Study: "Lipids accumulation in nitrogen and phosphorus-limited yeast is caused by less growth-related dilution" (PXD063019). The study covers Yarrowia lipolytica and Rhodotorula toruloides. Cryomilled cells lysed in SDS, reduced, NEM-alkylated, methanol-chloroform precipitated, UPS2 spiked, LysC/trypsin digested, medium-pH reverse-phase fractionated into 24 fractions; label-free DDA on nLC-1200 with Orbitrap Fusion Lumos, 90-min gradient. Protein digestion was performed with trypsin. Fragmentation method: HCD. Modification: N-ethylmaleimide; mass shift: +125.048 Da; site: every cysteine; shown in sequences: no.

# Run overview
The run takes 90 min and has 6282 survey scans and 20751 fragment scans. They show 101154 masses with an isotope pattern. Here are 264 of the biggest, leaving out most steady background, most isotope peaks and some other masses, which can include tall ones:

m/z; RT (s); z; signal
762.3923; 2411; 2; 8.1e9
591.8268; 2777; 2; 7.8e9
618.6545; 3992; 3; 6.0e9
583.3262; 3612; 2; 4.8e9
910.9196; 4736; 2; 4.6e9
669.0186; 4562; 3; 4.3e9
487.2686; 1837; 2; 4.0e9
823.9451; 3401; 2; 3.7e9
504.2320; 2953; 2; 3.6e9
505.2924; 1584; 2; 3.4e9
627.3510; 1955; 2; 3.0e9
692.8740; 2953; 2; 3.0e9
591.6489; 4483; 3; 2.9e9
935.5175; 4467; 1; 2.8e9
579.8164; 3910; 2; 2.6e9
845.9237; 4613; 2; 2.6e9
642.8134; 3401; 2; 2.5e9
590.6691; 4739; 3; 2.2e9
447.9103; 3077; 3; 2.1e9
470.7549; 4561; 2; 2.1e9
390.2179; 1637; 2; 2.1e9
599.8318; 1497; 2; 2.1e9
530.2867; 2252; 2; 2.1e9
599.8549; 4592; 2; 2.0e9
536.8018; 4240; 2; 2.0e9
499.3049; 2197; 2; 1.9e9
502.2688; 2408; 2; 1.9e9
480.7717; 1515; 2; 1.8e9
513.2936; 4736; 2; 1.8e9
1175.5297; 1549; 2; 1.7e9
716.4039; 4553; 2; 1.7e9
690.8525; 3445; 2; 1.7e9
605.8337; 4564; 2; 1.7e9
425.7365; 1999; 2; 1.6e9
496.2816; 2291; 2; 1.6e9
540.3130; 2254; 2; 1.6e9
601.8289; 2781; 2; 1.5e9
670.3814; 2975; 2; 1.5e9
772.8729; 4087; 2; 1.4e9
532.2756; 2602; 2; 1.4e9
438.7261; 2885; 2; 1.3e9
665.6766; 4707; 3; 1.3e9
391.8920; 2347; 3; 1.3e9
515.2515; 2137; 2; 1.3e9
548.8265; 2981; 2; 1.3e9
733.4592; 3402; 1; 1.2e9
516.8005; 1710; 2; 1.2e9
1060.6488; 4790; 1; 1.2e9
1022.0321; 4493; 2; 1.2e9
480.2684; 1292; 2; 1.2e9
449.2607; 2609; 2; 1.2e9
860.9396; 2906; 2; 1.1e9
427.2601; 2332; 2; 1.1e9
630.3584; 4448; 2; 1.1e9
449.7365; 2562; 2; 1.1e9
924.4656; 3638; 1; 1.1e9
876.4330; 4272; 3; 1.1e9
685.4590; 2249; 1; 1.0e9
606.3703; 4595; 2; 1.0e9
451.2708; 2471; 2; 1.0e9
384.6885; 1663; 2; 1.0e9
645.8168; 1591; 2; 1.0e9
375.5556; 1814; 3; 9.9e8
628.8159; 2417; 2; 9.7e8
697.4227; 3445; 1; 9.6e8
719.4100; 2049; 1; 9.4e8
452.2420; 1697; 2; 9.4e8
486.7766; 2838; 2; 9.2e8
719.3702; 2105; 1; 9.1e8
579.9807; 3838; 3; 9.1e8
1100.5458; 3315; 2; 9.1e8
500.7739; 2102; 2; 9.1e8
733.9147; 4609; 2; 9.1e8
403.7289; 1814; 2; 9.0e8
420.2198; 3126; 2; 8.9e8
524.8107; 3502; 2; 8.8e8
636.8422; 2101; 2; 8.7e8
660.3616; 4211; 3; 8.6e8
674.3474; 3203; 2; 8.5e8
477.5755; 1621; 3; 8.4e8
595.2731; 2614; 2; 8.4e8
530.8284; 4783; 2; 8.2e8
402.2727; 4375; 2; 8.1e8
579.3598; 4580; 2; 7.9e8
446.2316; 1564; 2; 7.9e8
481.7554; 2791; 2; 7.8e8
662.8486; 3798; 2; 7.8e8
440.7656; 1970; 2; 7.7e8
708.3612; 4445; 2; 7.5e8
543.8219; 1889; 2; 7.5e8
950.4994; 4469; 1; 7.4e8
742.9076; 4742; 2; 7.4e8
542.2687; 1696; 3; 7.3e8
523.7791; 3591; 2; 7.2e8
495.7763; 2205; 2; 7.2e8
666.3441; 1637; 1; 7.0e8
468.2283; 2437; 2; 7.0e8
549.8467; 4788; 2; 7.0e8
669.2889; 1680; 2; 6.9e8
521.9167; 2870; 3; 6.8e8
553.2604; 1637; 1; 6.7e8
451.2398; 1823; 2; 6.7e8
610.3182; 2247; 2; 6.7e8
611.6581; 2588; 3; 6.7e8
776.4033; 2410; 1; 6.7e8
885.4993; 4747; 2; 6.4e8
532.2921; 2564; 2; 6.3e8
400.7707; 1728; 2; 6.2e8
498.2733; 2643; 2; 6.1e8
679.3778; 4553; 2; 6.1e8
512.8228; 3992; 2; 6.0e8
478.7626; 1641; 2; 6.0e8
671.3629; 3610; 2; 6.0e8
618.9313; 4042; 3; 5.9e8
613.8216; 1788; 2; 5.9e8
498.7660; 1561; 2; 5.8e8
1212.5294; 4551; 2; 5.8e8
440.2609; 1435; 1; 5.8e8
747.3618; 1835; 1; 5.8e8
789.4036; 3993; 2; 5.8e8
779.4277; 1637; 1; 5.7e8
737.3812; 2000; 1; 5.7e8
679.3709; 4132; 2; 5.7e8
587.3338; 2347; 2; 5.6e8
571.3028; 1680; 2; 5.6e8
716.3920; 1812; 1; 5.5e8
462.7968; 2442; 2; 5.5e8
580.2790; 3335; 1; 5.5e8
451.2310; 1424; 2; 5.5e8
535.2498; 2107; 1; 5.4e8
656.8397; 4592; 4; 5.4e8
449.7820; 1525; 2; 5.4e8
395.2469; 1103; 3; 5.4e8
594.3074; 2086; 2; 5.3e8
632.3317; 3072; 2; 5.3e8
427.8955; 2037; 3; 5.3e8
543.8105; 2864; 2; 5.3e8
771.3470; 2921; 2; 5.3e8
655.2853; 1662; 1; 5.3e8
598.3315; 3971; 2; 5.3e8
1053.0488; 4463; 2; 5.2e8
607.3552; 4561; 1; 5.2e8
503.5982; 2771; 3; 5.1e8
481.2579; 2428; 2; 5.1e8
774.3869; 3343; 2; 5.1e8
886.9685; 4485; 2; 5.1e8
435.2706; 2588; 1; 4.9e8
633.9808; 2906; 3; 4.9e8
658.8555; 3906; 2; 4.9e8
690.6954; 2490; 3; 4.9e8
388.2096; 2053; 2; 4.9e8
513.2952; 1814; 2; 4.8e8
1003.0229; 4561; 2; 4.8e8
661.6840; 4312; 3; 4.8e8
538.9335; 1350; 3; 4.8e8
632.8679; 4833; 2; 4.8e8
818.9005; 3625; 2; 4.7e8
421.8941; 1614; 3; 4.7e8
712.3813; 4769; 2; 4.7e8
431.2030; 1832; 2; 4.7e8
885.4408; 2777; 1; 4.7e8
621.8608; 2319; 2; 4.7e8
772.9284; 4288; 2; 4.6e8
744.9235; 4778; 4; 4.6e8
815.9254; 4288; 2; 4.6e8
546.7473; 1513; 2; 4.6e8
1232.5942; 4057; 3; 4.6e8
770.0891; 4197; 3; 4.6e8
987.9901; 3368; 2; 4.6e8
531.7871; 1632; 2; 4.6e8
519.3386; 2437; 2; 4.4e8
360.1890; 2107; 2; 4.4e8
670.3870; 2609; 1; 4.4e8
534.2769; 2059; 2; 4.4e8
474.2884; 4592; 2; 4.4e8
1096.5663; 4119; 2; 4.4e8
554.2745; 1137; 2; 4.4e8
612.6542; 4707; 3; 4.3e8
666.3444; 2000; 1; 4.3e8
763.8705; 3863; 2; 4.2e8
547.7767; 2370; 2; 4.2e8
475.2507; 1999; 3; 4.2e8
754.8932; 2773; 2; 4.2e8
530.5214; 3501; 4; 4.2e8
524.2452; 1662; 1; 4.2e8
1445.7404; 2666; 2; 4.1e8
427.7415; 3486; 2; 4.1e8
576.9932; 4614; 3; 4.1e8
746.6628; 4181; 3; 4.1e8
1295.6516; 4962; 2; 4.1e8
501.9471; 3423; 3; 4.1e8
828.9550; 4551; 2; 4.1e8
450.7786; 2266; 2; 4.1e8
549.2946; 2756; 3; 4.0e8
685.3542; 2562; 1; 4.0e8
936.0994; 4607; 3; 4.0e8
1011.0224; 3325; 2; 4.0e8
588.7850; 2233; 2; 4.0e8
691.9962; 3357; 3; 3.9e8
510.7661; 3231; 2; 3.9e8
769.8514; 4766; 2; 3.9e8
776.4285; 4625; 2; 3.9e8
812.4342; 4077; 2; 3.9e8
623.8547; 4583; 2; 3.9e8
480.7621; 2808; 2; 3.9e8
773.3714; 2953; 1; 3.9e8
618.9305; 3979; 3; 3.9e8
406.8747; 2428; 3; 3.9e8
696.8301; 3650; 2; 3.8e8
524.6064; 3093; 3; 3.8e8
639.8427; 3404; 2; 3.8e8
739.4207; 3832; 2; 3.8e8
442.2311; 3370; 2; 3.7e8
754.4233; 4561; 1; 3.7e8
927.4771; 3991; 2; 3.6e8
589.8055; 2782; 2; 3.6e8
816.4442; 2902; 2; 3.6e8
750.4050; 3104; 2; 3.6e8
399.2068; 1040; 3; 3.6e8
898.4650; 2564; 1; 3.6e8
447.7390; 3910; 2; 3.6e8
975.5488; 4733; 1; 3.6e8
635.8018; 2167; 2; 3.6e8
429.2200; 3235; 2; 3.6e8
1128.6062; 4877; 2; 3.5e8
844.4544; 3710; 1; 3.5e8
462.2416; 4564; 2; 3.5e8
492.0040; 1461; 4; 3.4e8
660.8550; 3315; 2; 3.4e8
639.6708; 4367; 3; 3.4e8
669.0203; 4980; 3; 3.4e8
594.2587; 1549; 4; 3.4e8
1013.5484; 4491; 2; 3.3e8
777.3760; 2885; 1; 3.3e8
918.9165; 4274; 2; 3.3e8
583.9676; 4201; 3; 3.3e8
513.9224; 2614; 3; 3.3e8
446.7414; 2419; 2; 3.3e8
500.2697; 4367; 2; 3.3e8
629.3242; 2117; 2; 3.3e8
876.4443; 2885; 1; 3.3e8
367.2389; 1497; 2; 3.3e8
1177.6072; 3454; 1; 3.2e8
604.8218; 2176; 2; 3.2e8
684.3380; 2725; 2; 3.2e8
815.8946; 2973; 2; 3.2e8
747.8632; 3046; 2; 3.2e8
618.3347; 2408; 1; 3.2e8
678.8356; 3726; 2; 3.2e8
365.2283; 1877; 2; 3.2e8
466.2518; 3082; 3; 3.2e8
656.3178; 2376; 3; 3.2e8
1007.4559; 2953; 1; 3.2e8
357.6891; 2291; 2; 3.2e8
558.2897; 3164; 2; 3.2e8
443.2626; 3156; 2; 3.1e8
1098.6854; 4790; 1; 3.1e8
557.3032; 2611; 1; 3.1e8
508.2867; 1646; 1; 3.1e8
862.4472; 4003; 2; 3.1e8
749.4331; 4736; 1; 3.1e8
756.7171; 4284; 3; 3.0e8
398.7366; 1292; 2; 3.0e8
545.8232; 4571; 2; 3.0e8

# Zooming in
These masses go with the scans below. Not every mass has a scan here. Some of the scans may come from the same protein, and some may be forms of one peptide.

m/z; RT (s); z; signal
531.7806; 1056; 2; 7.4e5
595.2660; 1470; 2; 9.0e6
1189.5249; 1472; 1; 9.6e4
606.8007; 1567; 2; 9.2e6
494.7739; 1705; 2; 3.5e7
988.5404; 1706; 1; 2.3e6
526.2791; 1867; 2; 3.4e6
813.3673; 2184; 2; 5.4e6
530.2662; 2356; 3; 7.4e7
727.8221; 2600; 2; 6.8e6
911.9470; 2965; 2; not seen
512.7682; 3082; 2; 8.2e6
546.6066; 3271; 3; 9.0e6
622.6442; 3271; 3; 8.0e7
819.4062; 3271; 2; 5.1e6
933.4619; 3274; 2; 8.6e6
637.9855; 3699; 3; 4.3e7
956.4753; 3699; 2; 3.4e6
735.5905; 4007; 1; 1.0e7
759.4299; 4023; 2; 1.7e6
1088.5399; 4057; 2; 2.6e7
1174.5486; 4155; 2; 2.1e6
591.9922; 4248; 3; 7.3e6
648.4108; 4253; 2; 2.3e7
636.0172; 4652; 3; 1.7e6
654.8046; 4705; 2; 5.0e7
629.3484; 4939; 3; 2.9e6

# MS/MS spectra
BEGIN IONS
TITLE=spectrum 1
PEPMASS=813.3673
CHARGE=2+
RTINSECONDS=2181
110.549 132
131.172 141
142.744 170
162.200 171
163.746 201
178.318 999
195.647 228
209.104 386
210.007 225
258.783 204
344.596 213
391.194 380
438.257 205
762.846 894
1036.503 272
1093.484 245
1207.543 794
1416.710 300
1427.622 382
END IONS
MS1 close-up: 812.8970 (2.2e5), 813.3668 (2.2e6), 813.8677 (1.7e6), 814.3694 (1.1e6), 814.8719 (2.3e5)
Proposed peptide: TPGYGGGASSAWNASSR (confidence 0.90)
Source protein: Transcription elongation factor SPT5 (FGENESH: predicted gene_1.697, A0A0K3CCG1)
Assigned peaks: 762.846 -> y16^2+, 1093.484 -> y11, 1207.543 -> y13, 1427.622 -> y15

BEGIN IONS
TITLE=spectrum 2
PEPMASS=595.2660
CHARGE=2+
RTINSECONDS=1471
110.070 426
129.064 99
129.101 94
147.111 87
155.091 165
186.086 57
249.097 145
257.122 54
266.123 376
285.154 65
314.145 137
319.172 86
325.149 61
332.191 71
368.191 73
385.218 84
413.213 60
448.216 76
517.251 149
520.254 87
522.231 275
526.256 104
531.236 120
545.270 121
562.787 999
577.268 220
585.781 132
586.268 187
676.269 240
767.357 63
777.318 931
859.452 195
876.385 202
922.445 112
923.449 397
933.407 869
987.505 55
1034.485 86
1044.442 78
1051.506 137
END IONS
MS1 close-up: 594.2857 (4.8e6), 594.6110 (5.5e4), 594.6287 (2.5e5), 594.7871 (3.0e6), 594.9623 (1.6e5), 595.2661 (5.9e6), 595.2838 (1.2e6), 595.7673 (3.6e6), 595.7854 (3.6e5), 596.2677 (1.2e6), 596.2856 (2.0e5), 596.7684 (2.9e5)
Proposed peptide: GAQGVTCESGR (confidence 0.99)
Source protein: Protein CPL1-like domain-containing protein (Rt10032_c18g5958, A0A511KNN2)
Assigned peaks: 129.064 -> b2, 186.086 -> int. QG, 257.122 -> b3, 285.154 -> int. QGV, 314.145 -> b4, 319.172 -> y3, 385.218 -> a5, 413.213 -> b5, 448.216 -> y4, 522.231 -> y9-H2O^2+, 531.236 -> y9^2+, 676.269 -> y5, 777.318 -> y6, 876.385 -> y7, 933.407 -> y8, 1044.442 -> y9-NH3

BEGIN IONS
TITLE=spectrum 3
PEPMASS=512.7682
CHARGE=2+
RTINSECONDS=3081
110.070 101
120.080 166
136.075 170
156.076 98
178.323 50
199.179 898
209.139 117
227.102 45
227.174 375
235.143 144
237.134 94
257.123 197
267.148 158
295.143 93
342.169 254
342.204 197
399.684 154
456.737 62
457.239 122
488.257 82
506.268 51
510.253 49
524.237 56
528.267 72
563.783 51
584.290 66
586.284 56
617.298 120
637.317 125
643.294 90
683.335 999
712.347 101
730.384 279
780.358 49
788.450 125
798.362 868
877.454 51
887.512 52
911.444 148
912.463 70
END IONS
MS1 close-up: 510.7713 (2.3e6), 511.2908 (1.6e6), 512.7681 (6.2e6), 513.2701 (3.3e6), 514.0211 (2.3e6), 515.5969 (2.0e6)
Proposed peptide: LLDPESITH (confidence 0.99)
Source protein: Proteasome subunit alpha type (RHTO0S_08e02960g, A0A061B9G7)
Assigned peaks: 110.070 -> immonium H, 156.076 -> y1, 199.179 -> a2, 227.102 -> int. PE, 227.174 -> b2, 257.123 -> y2, 342.169 -> y6^2+, 342.204 -> b3, 399.684 -> y7^2+, 457.239 -> y4, 528.267 -> int. PESIT, 586.284 -> y5, 637.317 -> b6-H2O, 683.335 -> y6, 780.358 -> y7-H2O, 798.362 -> y7, 911.444 -> y8

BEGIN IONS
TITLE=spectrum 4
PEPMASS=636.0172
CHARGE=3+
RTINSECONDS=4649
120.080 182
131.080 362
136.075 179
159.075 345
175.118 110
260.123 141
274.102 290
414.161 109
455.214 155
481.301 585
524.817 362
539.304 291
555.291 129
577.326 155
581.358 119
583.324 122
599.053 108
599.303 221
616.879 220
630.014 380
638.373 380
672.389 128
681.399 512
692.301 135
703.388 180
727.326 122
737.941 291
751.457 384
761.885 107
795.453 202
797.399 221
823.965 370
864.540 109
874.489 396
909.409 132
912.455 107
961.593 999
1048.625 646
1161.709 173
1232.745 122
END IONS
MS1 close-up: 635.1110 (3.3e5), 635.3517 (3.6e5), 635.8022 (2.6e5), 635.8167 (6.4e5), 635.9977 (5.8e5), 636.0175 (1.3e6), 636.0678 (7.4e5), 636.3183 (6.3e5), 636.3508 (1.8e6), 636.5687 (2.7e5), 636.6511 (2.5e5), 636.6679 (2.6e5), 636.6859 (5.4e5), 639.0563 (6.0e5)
Proposed peptide: SATGDIEALSPILVNIHR (confidence 0.99)
Source protein: Exocyst complex component SEC15 (RHTO0S_14e02080g, A0A061BJX5)
Assigned peaks: 131.080 -> a2, 159.075 -> b2, 175.118 -> y1, 260.123 -> b3, 274.102 -> int. TGD, 414.161 -> b5-H2O, 481.301 -> y8^2+, 524.817 -> y9^2+, 539.304 -> y4, 581.358 -> y10^2+, 583.324 -> y16^3+, 616.879 -> y11^2+, 630.014 -> precursor-H2O^3+, 638.373 -> y5, 672.389 -> y12-H2O^2+, 681.399 -> y12^2+, 727.326 -> b8-H2O, 737.941 -> y13^2+, 751.457 -> y6, 795.453 -> y14^2+, 823.965 -> y15^2+, 864.540 -> y7, 874.489 -> y16^2+, 961.593 -> y8, 1048.625 -> y9, 1161.709 -> y10, 1232.745 -> y11

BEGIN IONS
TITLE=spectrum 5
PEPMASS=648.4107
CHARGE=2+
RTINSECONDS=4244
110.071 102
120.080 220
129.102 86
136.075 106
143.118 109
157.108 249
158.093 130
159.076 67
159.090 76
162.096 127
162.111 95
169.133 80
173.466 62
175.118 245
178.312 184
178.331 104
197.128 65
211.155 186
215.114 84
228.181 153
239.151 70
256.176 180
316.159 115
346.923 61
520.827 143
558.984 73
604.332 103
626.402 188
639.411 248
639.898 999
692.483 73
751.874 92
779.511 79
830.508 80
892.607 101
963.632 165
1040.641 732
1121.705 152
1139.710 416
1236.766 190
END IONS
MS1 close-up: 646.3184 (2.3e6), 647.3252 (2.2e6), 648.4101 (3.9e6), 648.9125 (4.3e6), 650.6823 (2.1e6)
Proposed peptide: RVPLLISLATGR (confidence 0.99)
Source protein: acylaminoacyl-peptidase (FGENESH: predicted gene_14.224, A0A0K3CPB2)
Assigned peaks: 157.108 -> y1-H2O, 158.093 -> y1-NH3, 159.076 -> int. TG, 169.133 -> int. VP-CO, 175.118 -> y1, 197.128 -> int. VP, 215.114 -> y2-NH3, 228.181 -> a2, 239.151 -> b2-NH3, 256.176 -> b2, 316.159 -> y3-NH3, 520.827 -> y10^2+, 604.332 -> y6, 639.411 -> precursor-H2O^2+, 639.898 -> precursor-NH3^2+, 692.483 -> b6, 779.511 -> b7, 830.508 -> y8, 963.632 -> b9, 1040.641 -> y10, 1121.705 -> b11, 1139.710 -> y11

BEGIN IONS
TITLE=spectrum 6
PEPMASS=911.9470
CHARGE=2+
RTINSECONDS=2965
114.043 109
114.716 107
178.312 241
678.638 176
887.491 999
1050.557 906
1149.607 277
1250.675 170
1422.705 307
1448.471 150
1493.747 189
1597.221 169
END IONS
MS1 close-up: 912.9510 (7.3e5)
Proposed peptide: SGANAGDTVYPTLATGATR (confidence 0.90)
Source protein: Sodium/hydrogen exchanger family-domain containing protein (AAT19DRAFT_15655, A0A2T0A7U1)
Assigned peaks: 887.491 -> y9, 1050.557 -> y10, 1149.607 -> y11, 1250.675 -> y12, 1422.705 -> y14, 1493.747 -> y15

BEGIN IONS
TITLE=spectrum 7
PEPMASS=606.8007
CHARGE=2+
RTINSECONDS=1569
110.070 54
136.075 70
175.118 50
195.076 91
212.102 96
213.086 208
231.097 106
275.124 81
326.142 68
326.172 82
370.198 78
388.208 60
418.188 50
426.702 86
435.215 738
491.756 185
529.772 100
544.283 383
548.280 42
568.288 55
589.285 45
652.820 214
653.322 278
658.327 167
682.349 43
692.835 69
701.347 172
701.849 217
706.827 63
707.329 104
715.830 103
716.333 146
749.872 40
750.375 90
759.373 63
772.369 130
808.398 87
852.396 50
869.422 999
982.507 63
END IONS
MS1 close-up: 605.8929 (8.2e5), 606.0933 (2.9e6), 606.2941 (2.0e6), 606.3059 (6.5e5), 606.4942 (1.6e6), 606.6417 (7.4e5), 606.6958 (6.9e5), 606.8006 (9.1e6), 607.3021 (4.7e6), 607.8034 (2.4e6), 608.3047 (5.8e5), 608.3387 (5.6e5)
Proposed peptide: ETLPNNPTNGR (confidence 0.99)
Source protein: Transcription elongation factor SPT5 (FGENESH: predicted gene_1.697, A0A0K3CCG1)
Assigned peaks: 175.118 -> y1, 212.102 -> int. PN, 213.086 -> b2-H2O, 231.097 -> b2, 326.172 -> b3-H2O, 426.702 -> y8-NH3^2+, 435.215 -> y8^2+, 491.756 -> y9^2+, 544.283 -> y5, 658.327 -> y6, 772.369 -> y7, 852.396 -> y8-NH3, 869.422 -> y8, 982.507 -> y9

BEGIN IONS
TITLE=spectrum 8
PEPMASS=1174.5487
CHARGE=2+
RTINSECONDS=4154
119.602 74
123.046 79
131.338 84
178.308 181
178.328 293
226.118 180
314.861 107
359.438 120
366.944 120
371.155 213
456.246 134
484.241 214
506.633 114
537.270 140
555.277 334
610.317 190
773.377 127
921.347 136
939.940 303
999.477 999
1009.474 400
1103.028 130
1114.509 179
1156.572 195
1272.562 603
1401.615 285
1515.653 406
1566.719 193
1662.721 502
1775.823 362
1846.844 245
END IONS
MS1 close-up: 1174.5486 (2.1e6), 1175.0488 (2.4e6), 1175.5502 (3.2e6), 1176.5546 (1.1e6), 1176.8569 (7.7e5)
Proposed peptide: EGTTIALFNEGTDPEYTAQYK (confidence 0.99)
Source protein: Proteophosphoglycan ppg4 (FGENESH: predicted gene_5.119, A0A0K3CCS4)
Assigned peaks: 371.155 -> b4-H2O, 484.241 -> b5-H2O, 555.277 -> b6-H2O, 610.317 -> y5, 773.377 -> y6, 999.477 -> y8, 1114.509 -> y9, 1272.562 -> y11, 1401.615 -> y12, 1515.653 -> y13, 1662.721 -> y14, 1775.823 -> y15, 1846.844 -> y16

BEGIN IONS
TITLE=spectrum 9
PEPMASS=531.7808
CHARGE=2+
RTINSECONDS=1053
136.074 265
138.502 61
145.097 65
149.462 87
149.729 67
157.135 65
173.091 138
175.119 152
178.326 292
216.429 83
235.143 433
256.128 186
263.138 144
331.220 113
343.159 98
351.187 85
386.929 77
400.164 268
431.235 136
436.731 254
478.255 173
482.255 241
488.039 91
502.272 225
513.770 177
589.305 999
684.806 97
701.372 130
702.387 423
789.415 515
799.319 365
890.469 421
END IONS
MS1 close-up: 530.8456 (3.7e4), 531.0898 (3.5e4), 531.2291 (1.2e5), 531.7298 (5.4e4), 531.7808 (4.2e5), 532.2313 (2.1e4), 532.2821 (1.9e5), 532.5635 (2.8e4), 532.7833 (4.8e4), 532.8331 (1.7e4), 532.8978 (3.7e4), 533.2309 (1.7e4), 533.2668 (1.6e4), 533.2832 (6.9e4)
Proposed peptide: ATTSLSAQQR (confidence 0.99)
Source protein: RHTO0S05e01706g1_1 (RHTO0S_05e01706g, A0A061AT31)
Assigned peaks: 145.097 -> a2, 173.091 -> b2, 175.119 -> y1, 256.128 -> b3-H2O, 343.159 -> b4-H2O, 431.235 -> y3, 436.731 -> y8-H2O^2+, 502.272 -> y4, 589.305 -> y5, 702.387 -> y6, 789.415 -> y7, 890.469 -> y8

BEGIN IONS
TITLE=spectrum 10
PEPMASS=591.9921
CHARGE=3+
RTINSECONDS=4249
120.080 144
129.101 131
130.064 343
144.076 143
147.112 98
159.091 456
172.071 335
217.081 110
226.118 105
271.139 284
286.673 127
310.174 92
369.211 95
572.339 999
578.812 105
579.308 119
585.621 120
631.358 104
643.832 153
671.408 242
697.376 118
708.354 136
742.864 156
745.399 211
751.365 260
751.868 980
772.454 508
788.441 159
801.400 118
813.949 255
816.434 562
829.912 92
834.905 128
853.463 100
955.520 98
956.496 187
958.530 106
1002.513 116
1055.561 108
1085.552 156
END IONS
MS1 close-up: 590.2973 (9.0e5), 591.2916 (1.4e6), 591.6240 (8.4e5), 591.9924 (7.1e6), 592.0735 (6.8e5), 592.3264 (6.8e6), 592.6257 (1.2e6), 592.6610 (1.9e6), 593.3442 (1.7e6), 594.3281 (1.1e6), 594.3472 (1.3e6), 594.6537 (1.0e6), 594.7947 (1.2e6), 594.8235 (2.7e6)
Proposed peptide: FRDLVNAWTVPTGIGK (confidence 0.99)
Source protein: Uncharacterized protein (AAT19DRAFT_11323, A0A2S9ZXV3)
Assigned peaks: 120.080 -> immonium F, 129.101 -> y1-H2O, 147.112 -> y1, 159.091 -> immonium W, 286.673 -> y6^2+, 369.211 -> int. PTGI, 572.339 -> y6, 631.358 -> b5, 671.408 -> y7, 745.399 -> b6, 772.454 -> y8, 788.441 -> a7, 813.949 -> y15^2+, 816.434 -> b7, 958.530 -> y9, 1002.513 -> b8, 1085.552 -> b9-H2O

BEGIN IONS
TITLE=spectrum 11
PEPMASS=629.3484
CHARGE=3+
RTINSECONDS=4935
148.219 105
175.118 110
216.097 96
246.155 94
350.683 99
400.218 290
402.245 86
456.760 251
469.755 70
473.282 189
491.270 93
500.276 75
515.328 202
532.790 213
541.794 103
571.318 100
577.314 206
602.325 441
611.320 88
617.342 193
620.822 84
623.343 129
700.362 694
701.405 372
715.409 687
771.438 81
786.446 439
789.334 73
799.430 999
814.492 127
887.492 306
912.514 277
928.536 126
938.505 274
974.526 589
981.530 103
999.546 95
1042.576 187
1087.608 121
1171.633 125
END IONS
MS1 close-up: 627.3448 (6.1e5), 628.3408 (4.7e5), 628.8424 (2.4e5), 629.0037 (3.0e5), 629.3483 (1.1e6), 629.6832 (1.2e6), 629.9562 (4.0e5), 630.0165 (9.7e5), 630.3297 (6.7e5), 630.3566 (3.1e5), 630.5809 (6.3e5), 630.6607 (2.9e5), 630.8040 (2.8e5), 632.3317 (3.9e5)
Proposed peptide: REATLEVLSTAIEQVAR (confidence 0.99)
Source protein: RHTO0S09e02894g1_1 (RHTO0S_09e02894g, A0A061B3E1)
Assigned peaks: 175.118 -> y1, 246.155 -> y2, 350.683 -> b6^2+, 400.218 -> b7^2+, 456.760 -> b8^2+, 473.282 -> y4, 491.270 -> b9-H2O^2+, 500.276 -> b9^2+, 541.794 -> b10-H2O^2+, 571.318 -> b5, 577.314 -> b11-H2O^2+, 602.325 -> y5, 623.343 -> precursor-H2O^3+, 700.362 -> b6, 715.409 -> y6, 771.438 -> a7, 786.446 -> y7, 799.430 -> b7, 887.492 -> y8, 912.514 -> b8, 974.526 -> y9, 981.530 -> b9-H2O, 999.546 -> b9, 1087.608 -> y10, 1171.633 -> b11

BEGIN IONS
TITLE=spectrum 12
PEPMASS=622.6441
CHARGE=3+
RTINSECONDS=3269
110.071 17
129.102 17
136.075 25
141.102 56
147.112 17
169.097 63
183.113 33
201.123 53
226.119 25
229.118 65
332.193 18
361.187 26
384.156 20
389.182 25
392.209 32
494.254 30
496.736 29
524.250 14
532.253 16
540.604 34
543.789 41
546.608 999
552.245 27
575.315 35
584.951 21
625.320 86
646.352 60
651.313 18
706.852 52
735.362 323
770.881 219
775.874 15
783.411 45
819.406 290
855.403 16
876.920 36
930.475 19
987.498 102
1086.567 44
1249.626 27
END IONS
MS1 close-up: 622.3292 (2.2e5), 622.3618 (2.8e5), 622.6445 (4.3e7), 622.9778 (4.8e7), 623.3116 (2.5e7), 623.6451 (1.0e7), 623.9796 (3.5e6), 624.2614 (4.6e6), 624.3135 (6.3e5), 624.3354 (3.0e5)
Proposed peptide: LDPAGYYVGFHATAAGQK (confidence 0.99)
Source protein: Proteasome subunit alpha type (RHTO0S_08e02960g, A0A061B9G7)
Assigned peaks: 110.071 -> immonium H, 129.102 -> y1-H2O, 136.075 -> immonium Y, 141.102 -> int. PA-CO, 147.112 -> y1, 169.097 -> int. PA, 201.123 -> a2, 226.119 -> int. PAG, 229.118 -> b2, 332.193 -> y3, 384.156 -> int. GYY, 389.182 -> int. PAGY, 392.209 -> y8^2+, 494.254 -> y10^2+, 543.789 -> y11^2+, 546.608 -> y16^3+, 552.245 -> int. PAGYY, 575.315 -> y6, 584.951 -> y17^3+, 625.320 -> y12^2+, 646.352 -> y7, 651.313 -> int. PAGYYV, 706.852 -> y13^2+, 735.362 -> y14^2+, 770.881 -> y15^2+, 783.411 -> y8, 819.406 -> y16^2+, 876.920 -> y17^2+, 930.475 -> y9, 987.498 -> y10, 1086.567 -> y11, 1249.626 -> y12

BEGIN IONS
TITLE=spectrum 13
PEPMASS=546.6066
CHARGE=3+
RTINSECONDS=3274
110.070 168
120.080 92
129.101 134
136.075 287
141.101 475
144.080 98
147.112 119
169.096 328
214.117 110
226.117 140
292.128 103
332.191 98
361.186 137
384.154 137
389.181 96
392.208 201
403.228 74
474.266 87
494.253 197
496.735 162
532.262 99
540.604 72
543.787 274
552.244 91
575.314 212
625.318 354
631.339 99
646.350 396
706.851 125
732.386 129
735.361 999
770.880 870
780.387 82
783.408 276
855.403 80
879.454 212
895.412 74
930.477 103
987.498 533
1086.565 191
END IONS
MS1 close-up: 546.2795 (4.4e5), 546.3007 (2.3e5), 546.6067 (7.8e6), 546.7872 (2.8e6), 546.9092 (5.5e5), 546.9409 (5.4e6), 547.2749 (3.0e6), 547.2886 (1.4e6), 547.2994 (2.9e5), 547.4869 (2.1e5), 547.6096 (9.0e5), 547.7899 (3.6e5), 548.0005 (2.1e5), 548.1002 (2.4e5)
Against scan 12, the neutral mass is about 228.11 Da lighter. The two peak together, so the shorter may have broken off the longer in the ion source. Recurring here: scan 12's y10, y10^2+, y11, y11^2+, y12^2+, y13^2+, y14^2+ and y15^2+.
Proposed peptide: PAGYYVGFHATAAGQK (confidence 0.99)
Source protein: Proteasome subunit alpha type (RHTO0S_08e02960g, A0A061B9G7)
Assigned peaks: 110.070 -> immonium H, 120.080 -> immonium F, 129.101 -> y1-H2O, 136.075 -> immonium Y, 141.101 -> a2, 147.112 -> y1, 169.096 -> b2, 226.117 -> b3, 292.128 -> int. AGY, 332.191 -> y3, 361.186 -> a4, 384.154 -> int. GYY, 389.181 -> b4, 392.208 -> y8^2+, 403.228 -> y4, 474.266 -> y5, 494.253 -> y10^2+, 496.735 -> b9^2+, 540.604 -> precursor-H2O^3+, 543.787 -> y11^2+, 552.244 -> b5, 575.314 -> y6, 625.318 -> y12^2+, 646.350 -> y7, 706.851 -> y13^2+, 735.361 -> y14^2+, 770.880 -> y15^2+, 783.408 -> y8, 855.403 -> b8, 930.477 -> y9, 987.498 -> y10, 1086.565 -> y11

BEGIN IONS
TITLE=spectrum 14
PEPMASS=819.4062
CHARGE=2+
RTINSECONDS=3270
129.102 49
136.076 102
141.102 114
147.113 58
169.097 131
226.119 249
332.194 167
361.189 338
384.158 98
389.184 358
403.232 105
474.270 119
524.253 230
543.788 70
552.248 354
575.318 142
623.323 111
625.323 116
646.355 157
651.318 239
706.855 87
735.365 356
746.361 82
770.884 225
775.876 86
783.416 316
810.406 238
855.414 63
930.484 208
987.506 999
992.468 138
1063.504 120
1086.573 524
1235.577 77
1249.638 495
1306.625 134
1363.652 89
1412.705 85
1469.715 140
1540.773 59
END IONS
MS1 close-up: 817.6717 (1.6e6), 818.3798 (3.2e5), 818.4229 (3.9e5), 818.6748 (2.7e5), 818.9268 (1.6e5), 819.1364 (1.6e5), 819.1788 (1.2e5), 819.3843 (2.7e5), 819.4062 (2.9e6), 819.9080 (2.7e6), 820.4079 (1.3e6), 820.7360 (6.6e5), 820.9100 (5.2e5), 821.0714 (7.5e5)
Same neutral mass as scan 13, at another charge and at about the same time. The peaks in common include that scan's y9, y10, y11, y11^2+, y12^2+, y13^2+, y14^2+ and y15^2+.
Proposed peptide: PAGYYVGFHATAAGQK (confidence 0.99)
Source protein: Proteasome subunit alpha type (RHTO0S_08e02960g, A0A061B9G7)
Assigned peaks: 129.102 -> y1-H2O, 136.076 -> immonium Y, 141.102 -> a2, 147.113 -> y1, 169.097 -> b2, 226.119 -> b3, 332.194 -> y3, 361.189 -> a4, 384.158 -> int. GYY, 389.184 -> b4, 403.232 -> y4, 474.270 -> y5, 524.253 -> a5, 543.788 -> y11^2+, 552.248 -> b5, 575.318 -> y6, 623.323 -> a6, 625.323 -> y12^2+, 646.355 -> y7, 651.318 -> b6, 706.855 -> y13^2+, 735.365 -> y14^2+, 746.361 -> b15^2+, 770.884 -> y15^2+, 783.416 -> y8, 810.406 -> precursor-H2O^2+, 855.414 -> b8, 930.484 -> y9, 987.506 -> y10, 992.468 -> b9, 1063.504 -> b10, 1086.573 -> y11, 1249.638 -> y12, 1306.625 -> b13, 1363.652 -> b14, 1412.705 -> y13, 1469.715 -> y14, 1540.773 -> y15

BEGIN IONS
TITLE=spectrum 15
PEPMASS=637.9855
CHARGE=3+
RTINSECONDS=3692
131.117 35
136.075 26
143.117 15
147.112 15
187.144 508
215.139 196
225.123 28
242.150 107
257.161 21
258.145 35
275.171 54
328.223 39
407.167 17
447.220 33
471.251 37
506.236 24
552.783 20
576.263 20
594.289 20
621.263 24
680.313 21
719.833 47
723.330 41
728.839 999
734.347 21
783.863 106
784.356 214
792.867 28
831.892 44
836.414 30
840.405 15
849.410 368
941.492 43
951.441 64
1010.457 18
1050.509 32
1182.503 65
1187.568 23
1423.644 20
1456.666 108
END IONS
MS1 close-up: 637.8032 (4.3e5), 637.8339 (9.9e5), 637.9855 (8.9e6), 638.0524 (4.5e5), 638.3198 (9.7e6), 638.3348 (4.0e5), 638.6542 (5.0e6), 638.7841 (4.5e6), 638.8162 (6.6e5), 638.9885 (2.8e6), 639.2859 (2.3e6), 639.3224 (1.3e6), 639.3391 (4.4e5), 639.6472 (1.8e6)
Proposed peptide: TILQPGDHVDIFEGDQK (confidence 0.99)
Source protein: Transcription elongation factor SPT5 (FGENESH: predicted gene_1.697, A0A0K3CCG1)
Assigned peaks: 147.112 -> y1, 187.144 -> a2, 215.139 -> b2, 242.150 -> int. LQ, 257.161 -> y2-H2O, 258.145 -> y2-NH3, 275.171 -> y2, 328.223 -> b3, 407.167 -> int. PGDH, 447.220 -> y4, 506.236 -> int. PGDHV, 576.263 -> y5, 594.289 -> y10^2+, 621.263 -> int. PGDHVD, 680.313 -> y12^2+, 719.833 -> y13-H2O^2+, 723.330 -> y6, 728.839 -> y13^2+, 783.863 -> y14-H2O^2+, 784.356 -> y14-NH3^2+, 792.867 -> y14^2+, 836.414 -> y7, 840.405 -> y15-H2O^2+, 849.410 -> y15^2+, 951.441 -> y8, 1050.509 -> y9, 1187.568 -> y10, 1456.666 -> y13

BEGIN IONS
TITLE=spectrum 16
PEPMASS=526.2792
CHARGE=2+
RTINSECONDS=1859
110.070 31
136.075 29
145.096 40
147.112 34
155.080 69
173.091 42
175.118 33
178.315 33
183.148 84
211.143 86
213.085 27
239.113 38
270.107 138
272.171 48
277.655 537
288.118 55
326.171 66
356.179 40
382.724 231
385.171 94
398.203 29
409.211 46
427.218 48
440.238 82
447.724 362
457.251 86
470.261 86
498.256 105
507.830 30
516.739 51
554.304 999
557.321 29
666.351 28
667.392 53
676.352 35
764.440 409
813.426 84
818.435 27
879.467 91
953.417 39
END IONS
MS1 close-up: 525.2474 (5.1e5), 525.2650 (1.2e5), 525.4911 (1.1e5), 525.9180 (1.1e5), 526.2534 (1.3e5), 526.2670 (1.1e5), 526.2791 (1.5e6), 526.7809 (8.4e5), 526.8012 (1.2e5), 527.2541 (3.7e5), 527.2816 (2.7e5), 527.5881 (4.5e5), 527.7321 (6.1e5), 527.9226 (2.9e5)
Proposed peptide: ATDPLPPAGGR (confidence 0.99)
Source protein: BY PROTMAP: gi|472582264|gb|EMS19960.1| SH3 domain protein [Rhodosporidium toruloides NP11] gi|647399630|emb|CDR44528.1| RHTO0S09e05622g1_1 [Rhodosporidium toruloides] (FGENESH: predicted gene_11.112, A0A0K3CMR4)
Assigned peaks: 145.096 -> a2, 155.080 -> b2-H2O, 173.091 -> b2, 175.118 -> y1, 183.148 -> int. PL-CO, 211.143 -> int. PL, 213.085 -> int. DP, 270.107 -> b3-H2O, 277.655 -> y6^2+, 288.118 -> b3, 326.171 -> int. DPL, 382.724 -> y8^2+, 385.171 -> b4, 427.218 -> int. TDPL, 440.238 -> y9^2+, 457.251 -> y5, 470.261 -> a5, 498.256 -> b5, 554.304 -> y6, 667.392 -> y7, 764.440 -> y8, 879.467 -> y9

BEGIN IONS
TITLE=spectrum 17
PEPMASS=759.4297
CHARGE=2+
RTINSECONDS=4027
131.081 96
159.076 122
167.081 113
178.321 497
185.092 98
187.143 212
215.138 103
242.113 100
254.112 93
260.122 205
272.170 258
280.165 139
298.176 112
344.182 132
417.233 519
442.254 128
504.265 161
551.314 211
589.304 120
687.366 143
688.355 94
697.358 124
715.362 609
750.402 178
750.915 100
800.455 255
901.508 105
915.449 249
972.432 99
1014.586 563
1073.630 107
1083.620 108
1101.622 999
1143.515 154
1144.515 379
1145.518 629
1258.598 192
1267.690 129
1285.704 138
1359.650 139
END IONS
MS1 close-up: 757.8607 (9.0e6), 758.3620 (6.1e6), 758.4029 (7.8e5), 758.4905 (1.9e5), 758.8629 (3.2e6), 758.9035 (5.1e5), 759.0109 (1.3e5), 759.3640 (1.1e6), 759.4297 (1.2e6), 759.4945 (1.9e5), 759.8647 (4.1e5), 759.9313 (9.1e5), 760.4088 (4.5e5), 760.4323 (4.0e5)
Proposed peptide: RTLTQSLTLSPSLT (confidence 0.90)
Source protein: acylaminoacyl-peptidase (FGENESH: predicted gene_14.224, A0A0K3CPB2)
Assigned peaks: 167.081 -> int. SP-H2O, 185.092 -> int. SP, 215.138 -> y2-H2O, 280.165 -> int. LSP-H2O, 298.176 -> int. LSP, 417.233 -> y4, 442.254 -> b8-H2O^2+, 504.265 -> y5, 551.314 -> b10^2+, 687.366 -> b6, 750.915 -> precursor-NH3^2+, 800.455 -> b7, 901.508 -> b8, 1014.586 -> b9, 1073.630 -> a10, 1083.620 -> b10-H2O, 1101.622 -> b10, 1267.690 -> b12-H2O, 1285.704 -> b12

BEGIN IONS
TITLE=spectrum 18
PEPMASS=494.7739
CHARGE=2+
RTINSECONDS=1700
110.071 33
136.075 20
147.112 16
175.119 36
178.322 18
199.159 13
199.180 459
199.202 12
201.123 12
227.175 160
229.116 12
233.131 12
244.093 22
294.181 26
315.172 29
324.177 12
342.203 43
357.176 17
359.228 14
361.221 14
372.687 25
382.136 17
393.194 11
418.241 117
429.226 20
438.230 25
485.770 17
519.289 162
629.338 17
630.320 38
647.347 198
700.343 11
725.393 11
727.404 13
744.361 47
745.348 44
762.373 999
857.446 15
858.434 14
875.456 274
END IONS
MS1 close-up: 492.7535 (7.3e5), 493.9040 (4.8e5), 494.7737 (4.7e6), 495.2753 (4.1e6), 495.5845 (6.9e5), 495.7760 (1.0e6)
Proposed peptide: ILDQTGSVR (confidence 0.99)
Source protein: Transcription elongation factor SPT5 (FGENESH: predicted gene_1.697, A0A0K3CCG1)
Assigned peaks: 175.119 -> y1, 199.180 -> a2, 201.123 -> int. LD-CO, 227.175 -> b2, 229.116 -> int. LD, 244.093 -> int. DQ, 315.172 -> y6-H2O^2+, 324.177 -> y6^2+, 342.203 -> b3, 357.176 -> int. LDQ, 361.221 -> y3, 372.687 -> y7-H2O^2+, 418.241 -> y4, 429.226 -> y8-H2O^2+, 438.230 -> y8^2+, 485.770 -> precursor-H2O^2+, 519.289 -> y5, 629.338 -> y6-H2O, 630.320 -> y6-NH3, 647.347 -> y6, 744.361 -> y7-H2O, 745.348 -> y7-NH3, 762.373 -> y7, 857.446 -> y8-H2O, 858.434 -> y8-NH3, 875.456 -> y8

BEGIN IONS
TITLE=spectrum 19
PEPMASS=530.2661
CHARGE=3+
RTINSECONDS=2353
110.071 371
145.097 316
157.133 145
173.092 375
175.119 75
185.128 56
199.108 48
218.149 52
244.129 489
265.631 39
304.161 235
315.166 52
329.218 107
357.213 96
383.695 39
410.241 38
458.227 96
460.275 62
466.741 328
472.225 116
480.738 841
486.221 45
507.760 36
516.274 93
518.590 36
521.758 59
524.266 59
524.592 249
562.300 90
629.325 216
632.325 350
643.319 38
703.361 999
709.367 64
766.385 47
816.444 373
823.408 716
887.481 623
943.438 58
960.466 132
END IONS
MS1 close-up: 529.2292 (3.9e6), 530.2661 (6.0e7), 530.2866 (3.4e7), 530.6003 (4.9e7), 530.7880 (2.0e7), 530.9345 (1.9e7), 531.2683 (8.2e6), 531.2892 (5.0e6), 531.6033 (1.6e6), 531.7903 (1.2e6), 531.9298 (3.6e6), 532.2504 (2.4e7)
Proposed peptide: RYLEFNHVPEER (confidence 0.99)
Source protein: FGENESH: predicted gene_9.27 protein (FGENESH: predicted gene_9.27, A0A0K3CK73)
Assigned peaks: 110.071 -> immonium H, 175.119 -> y1, 265.631 -> y4^2+, 304.161 -> y2, 315.166 -> y5^2+, 383.695 -> y6^2+, 472.225 -> b7-NH3^2+, 480.738 -> b7^2+, 521.758 -> b8-NH3^2+, 524.266 -> precursor-H2O^3+, 524.592 -> precursor-NH3^3+, 562.300 -> b4, 629.325 -> y5, 643.319 -> b10^2+, 709.367 -> b5, 766.385 -> y6, 823.408 -> b6, 943.438 -> b7-NH3, 960.466 -> b7
Apparently also in the isolation window: TAAIAGDLEAK, 2+, precursor 530.29. Ions: 173.092 -> b2, 218.149 -> y2, 244.129 -> b3, 357.213 -> b4, 460.275 -> y4, 632.325 -> y6, 703.361 -> y7, 816.444 -> y8, 887.481 -> y9

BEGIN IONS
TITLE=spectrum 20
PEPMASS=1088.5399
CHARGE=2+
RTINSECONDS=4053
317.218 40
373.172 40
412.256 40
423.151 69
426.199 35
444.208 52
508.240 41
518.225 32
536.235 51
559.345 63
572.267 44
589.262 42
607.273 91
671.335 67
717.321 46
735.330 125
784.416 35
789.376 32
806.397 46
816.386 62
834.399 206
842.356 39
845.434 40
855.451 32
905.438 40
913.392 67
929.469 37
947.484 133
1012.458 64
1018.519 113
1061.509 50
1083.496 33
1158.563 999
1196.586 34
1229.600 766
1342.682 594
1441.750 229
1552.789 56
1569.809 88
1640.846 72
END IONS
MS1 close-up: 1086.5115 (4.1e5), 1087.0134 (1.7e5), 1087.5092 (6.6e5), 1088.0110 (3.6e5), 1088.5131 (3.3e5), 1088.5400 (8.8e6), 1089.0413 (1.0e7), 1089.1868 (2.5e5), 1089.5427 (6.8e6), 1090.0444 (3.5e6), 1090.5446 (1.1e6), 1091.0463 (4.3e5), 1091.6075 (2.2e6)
Proposed peptide: YSGDLAQVIAPSENGDEIAVK (confidence 0.99)
Source protein: Transcription elongation factor SPT5 (FGENESH: predicted gene_1.697, A0A0K3CCG1)
Assigned peaks: 317.218 -> y3, 373.172 -> int. SGDL, 412.256 -> int. LAQV, 423.151 -> b4, 508.240 -> a5, 518.225 -> b5-H2O, 536.235 -> b5, 559.345 -> y5, 589.262 -> b6-H2O, 607.273 -> b6, 717.321 -> b7-H2O, 735.330 -> b7, 816.386 -> b8-H2O, 834.399 -> b8, 845.434 -> y8, 929.469 -> b9-H2O, 947.484 -> b9, 1018.519 -> b10, 1061.509 -> y10, 1158.563 -> y11, 1229.600 -> y12, 1342.682 -> y13, 1441.750 -> y14, 1552.789 -> y15-NH3, 1569.809 -> y15, 1640.846 -> y16

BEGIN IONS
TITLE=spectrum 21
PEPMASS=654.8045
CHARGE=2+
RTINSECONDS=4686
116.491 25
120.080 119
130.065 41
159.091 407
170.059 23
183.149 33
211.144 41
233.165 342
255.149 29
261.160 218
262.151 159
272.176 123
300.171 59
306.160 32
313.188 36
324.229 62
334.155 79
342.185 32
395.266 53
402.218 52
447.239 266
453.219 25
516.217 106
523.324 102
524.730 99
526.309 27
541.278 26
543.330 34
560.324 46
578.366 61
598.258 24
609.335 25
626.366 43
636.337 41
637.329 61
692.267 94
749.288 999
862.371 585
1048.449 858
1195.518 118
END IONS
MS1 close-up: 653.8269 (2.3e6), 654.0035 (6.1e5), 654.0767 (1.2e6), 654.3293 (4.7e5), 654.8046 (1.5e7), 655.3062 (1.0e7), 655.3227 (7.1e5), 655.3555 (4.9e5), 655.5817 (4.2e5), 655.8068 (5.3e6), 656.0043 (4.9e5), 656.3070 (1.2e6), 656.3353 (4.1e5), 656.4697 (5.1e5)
Proposed peptide: IFWLGCSDSR (confidence 0.99)
Source protein: Carbonic anhydrase (FGENESH: predicted gene_2.588, A0A0K3C9H9)
Assigned peaks: 120.080 -> immonium F, 159.091 -> immonium W, 233.165 -> a2, 261.160 -> b2, 262.151 -> y2, 272.176 -> int. WL-CO, 300.171 -> int. WL, 306.160 -> int. FW-CO, 334.155 -> int. FW, 447.239 -> b3, 516.217 -> y8-NH3^2+, 524.730 -> y8^2+, 560.324 -> b4, 598.258 -> y9^2+, 692.267 -> y5, 749.288 -> y6, 862.371 -> y7, 1048.449 -> y8, 1195.518 -> y9

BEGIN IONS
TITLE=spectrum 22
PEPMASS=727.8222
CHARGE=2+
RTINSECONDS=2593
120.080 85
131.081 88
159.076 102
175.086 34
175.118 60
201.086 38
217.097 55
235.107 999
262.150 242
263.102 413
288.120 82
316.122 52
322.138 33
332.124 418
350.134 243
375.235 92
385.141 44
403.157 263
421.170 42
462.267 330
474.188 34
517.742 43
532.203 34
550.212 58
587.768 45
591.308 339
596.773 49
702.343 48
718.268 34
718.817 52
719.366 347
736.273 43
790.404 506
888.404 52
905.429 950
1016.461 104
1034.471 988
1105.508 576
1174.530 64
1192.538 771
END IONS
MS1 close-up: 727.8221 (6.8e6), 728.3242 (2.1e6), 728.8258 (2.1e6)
Proposed peptide: DFSAEDAQESISR (confidence 0.99)
Source protein: BY PROTMAP: gi|472582264|gb|EMS19960.1| SH3 domain protein [Rhodosporidium toruloides NP11] gi|647399630|emb|CDR44528.1| RHTO0S09e05622g1_1 [Rhodosporidium toruloides] (FGENESH: predicted gene_11.112, A0A0K3CMR4)
Assigned peaks: 120.080 -> immonium F, 131.081 -> int. SA-CO, 159.076 -> int. SA, 175.118 -> y1, 201.086 -> int. AE, 235.107 -> a2, 262.150 -> y2, 263.102 -> b2, 288.120 -> int. SAE, 322.138 -> a3, 332.124 -> b3-H2O, 350.134 -> b3, 375.235 -> y3, 403.157 -> b4-H2O, 421.170 -> b4, 462.267 -> y4, 517.742 -> y9^2+, 532.203 -> b5-H2O, 550.212 -> b5, 587.768 -> y11-H2O^2+, 591.308 -> y5, 596.773 -> y11^2+, 702.343 -> y6-NH3, 718.268 -> b7-H2O, 718.817 -> precursor-H2O^2+, 719.366 -> y6, 736.273 -> b7, 790.404 -> y7, 888.404 -> y8-NH3, 905.429 -> y8, 1016.461 -> y9-H2O, 1034.471 -> y9, 1105.508 -> y10, 1174.530 -> y11-H2O, 1192.538 -> y11

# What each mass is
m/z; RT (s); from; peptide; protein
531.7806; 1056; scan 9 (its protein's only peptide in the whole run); ATTSLSAQQR; RHTO0S05e01706g1_1 (A0A061AT31) (rests on one peptide)
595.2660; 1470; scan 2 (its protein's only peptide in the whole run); GAQGVTCESGR; Protein CPL1-like domain-containing protein (A0A511KNN2) (rests on one peptide)
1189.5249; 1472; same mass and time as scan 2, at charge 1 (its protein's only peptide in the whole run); GAQGVTCESGR; Protein CPL1-like domain-containing protein (A0A511KNN2) (rests on one peptide)
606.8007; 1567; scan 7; ETLPNNPTNGR; Transcription elongation factor SPT5 (A0A0K3CCG1)
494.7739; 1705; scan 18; ILDQTGSVR; Transcription elongation factor SPT5 (A0A0K3CCG1)
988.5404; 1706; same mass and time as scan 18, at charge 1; ILDQTGSVR; Transcription elongation factor SPT5 (A0A0K3CCG1)
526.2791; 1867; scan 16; ATDPLPPAGGR; BY PROTMAP: gi|472582264|gb|EMS19960.1| SH3 domain protein [Rhodosporidium toruloides NP11] gi|647399630|emb|CDR44528.1| RHTO0S09e05622g1_1 [Rhodosporidium toruloides] (A0A0K3CMR4)
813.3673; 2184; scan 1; TPGYGGGASSAWNASSR; Transcription elongation factor SPT5 (A0A0K3CCG1)
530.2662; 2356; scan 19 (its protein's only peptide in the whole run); RYLEFNHVPEER; FGENESH: predicted gene_9.27 protein (A0A0K3CK73) (rests on one peptide)
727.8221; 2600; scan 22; DFSAEDAQESISR; BY PROTMAP: gi|472582264|gb|EMS19960.1| SH3 domain protein [Rhodosporidium toruloides NP11] gi|647399630|emb|CDR44528.1| RHTO0S09e05622g1_1 [Rhodosporidium toruloides] (A0A0K3CMR4)
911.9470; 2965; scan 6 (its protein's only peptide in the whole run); SGANAGDTVYPTLATGATR; Sodium/hydrogen exchanger family-domain containing protein (A0A2T0A7U1) (rests on one peptide)
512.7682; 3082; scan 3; LLDPESITH; Proteasome subunit alpha type (A0A061B9G7)
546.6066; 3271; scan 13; PAGYYVGFHATAAGQK; Proteasome subunit alpha type (A0A061B9G7)
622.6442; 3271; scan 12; LDPAGYYVGFHATAAGQK; Proteasome subunit alpha type (A0A061B9G7)
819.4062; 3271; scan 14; PAGYYVGFHATAAGQK; Proteasome subunit alpha type (A0A061B9G7)
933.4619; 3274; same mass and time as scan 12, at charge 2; LDPAGYYVGFHATAAGQK; Proteasome subunit alpha type (A0A061B9G7)
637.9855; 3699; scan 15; TILQPGDHVDIFEGDQK; Transcription elongation factor SPT5 (A0A0K3CCG1)
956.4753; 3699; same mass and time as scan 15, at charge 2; TILQPGDHVDIFEGDQK; Transcription elongation factor SPT5 (A0A0K3CCG1)
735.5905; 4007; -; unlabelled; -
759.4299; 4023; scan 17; RTLTQSLTLSPSLT; acylaminoacyl-peptidase (A0A0K3CPB2)
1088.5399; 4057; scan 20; YSGDLAQVIAPSENGDEIAVK; Transcription elongation factor SPT5 (A0A0K3CCG1)
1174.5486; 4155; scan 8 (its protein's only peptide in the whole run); EGTTIALFNEGTDPEYTAQYK; Proteophosphoglycan ppg4 (A0A0K3CCS4) (rests on one peptide)
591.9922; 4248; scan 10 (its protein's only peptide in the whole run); FRDLVNAWTVPTGIGK; Uncharacterized protein (A0A2S9ZXV3) (rests on one peptide)
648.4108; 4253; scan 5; RVPLLISLATGR; acylaminoacyl-peptidase (A0A0K3CPB2)
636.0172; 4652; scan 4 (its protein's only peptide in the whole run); SATGDIEALSPILVNIHR; Exocyst complex component SEC15 (A0A061BJX5) (rests on one peptide)
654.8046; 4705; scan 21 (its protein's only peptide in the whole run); IFWLGCSDSR; Carbonic anhydrase (A0A0K3C9H9) (rests on one peptide)
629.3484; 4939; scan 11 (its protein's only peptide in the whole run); REATLEVLSTAIEQVAR; RHTO0S09e02894g1_1 (A0A061B3E1) (rests on one peptide)

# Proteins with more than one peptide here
- Scans 1, 7, 15, 18 and 20: 5 peptides of Transcription elongation factor SPT5 (FGENESH: predicted gene_1.697, A0A0K3CCG1). These scans cover residues 350-370, 498-514, 642-650, 684-694 and 959-975 of its 1315 residues.
- Scans 3, 12, 13 and 14: 3 peptides of Proteasome subunit alpha type (RHTO0S_08e02960g, A0A061B9G7). These scans cover residues 57-65 and 151-168 of its 248 residues.
- Scans 5 and 17: 2 peptides of acylaminoacyl-peptidase (FGENESH: predicted gene_14.224, A0A0K3CPB2). These scans cover residues 109-122 and 468-479 of its 839 residues.
- Scans 16 and 22: 2 peptides of BY PROTMAP: gi|472582264|gb|EMS19960.1| SH3 domain protein [Rhodosporidium toruloides NP11] gi|647399630|emb|CDR44528.1| RHTO0S09e05622g1_1 [Rhodosporidium toruloides] (FGENESH: predicted gene_11.112, A0A0K3CMR4). These scans cover residues 258-270 and 1229-1239 of its 1345 residues.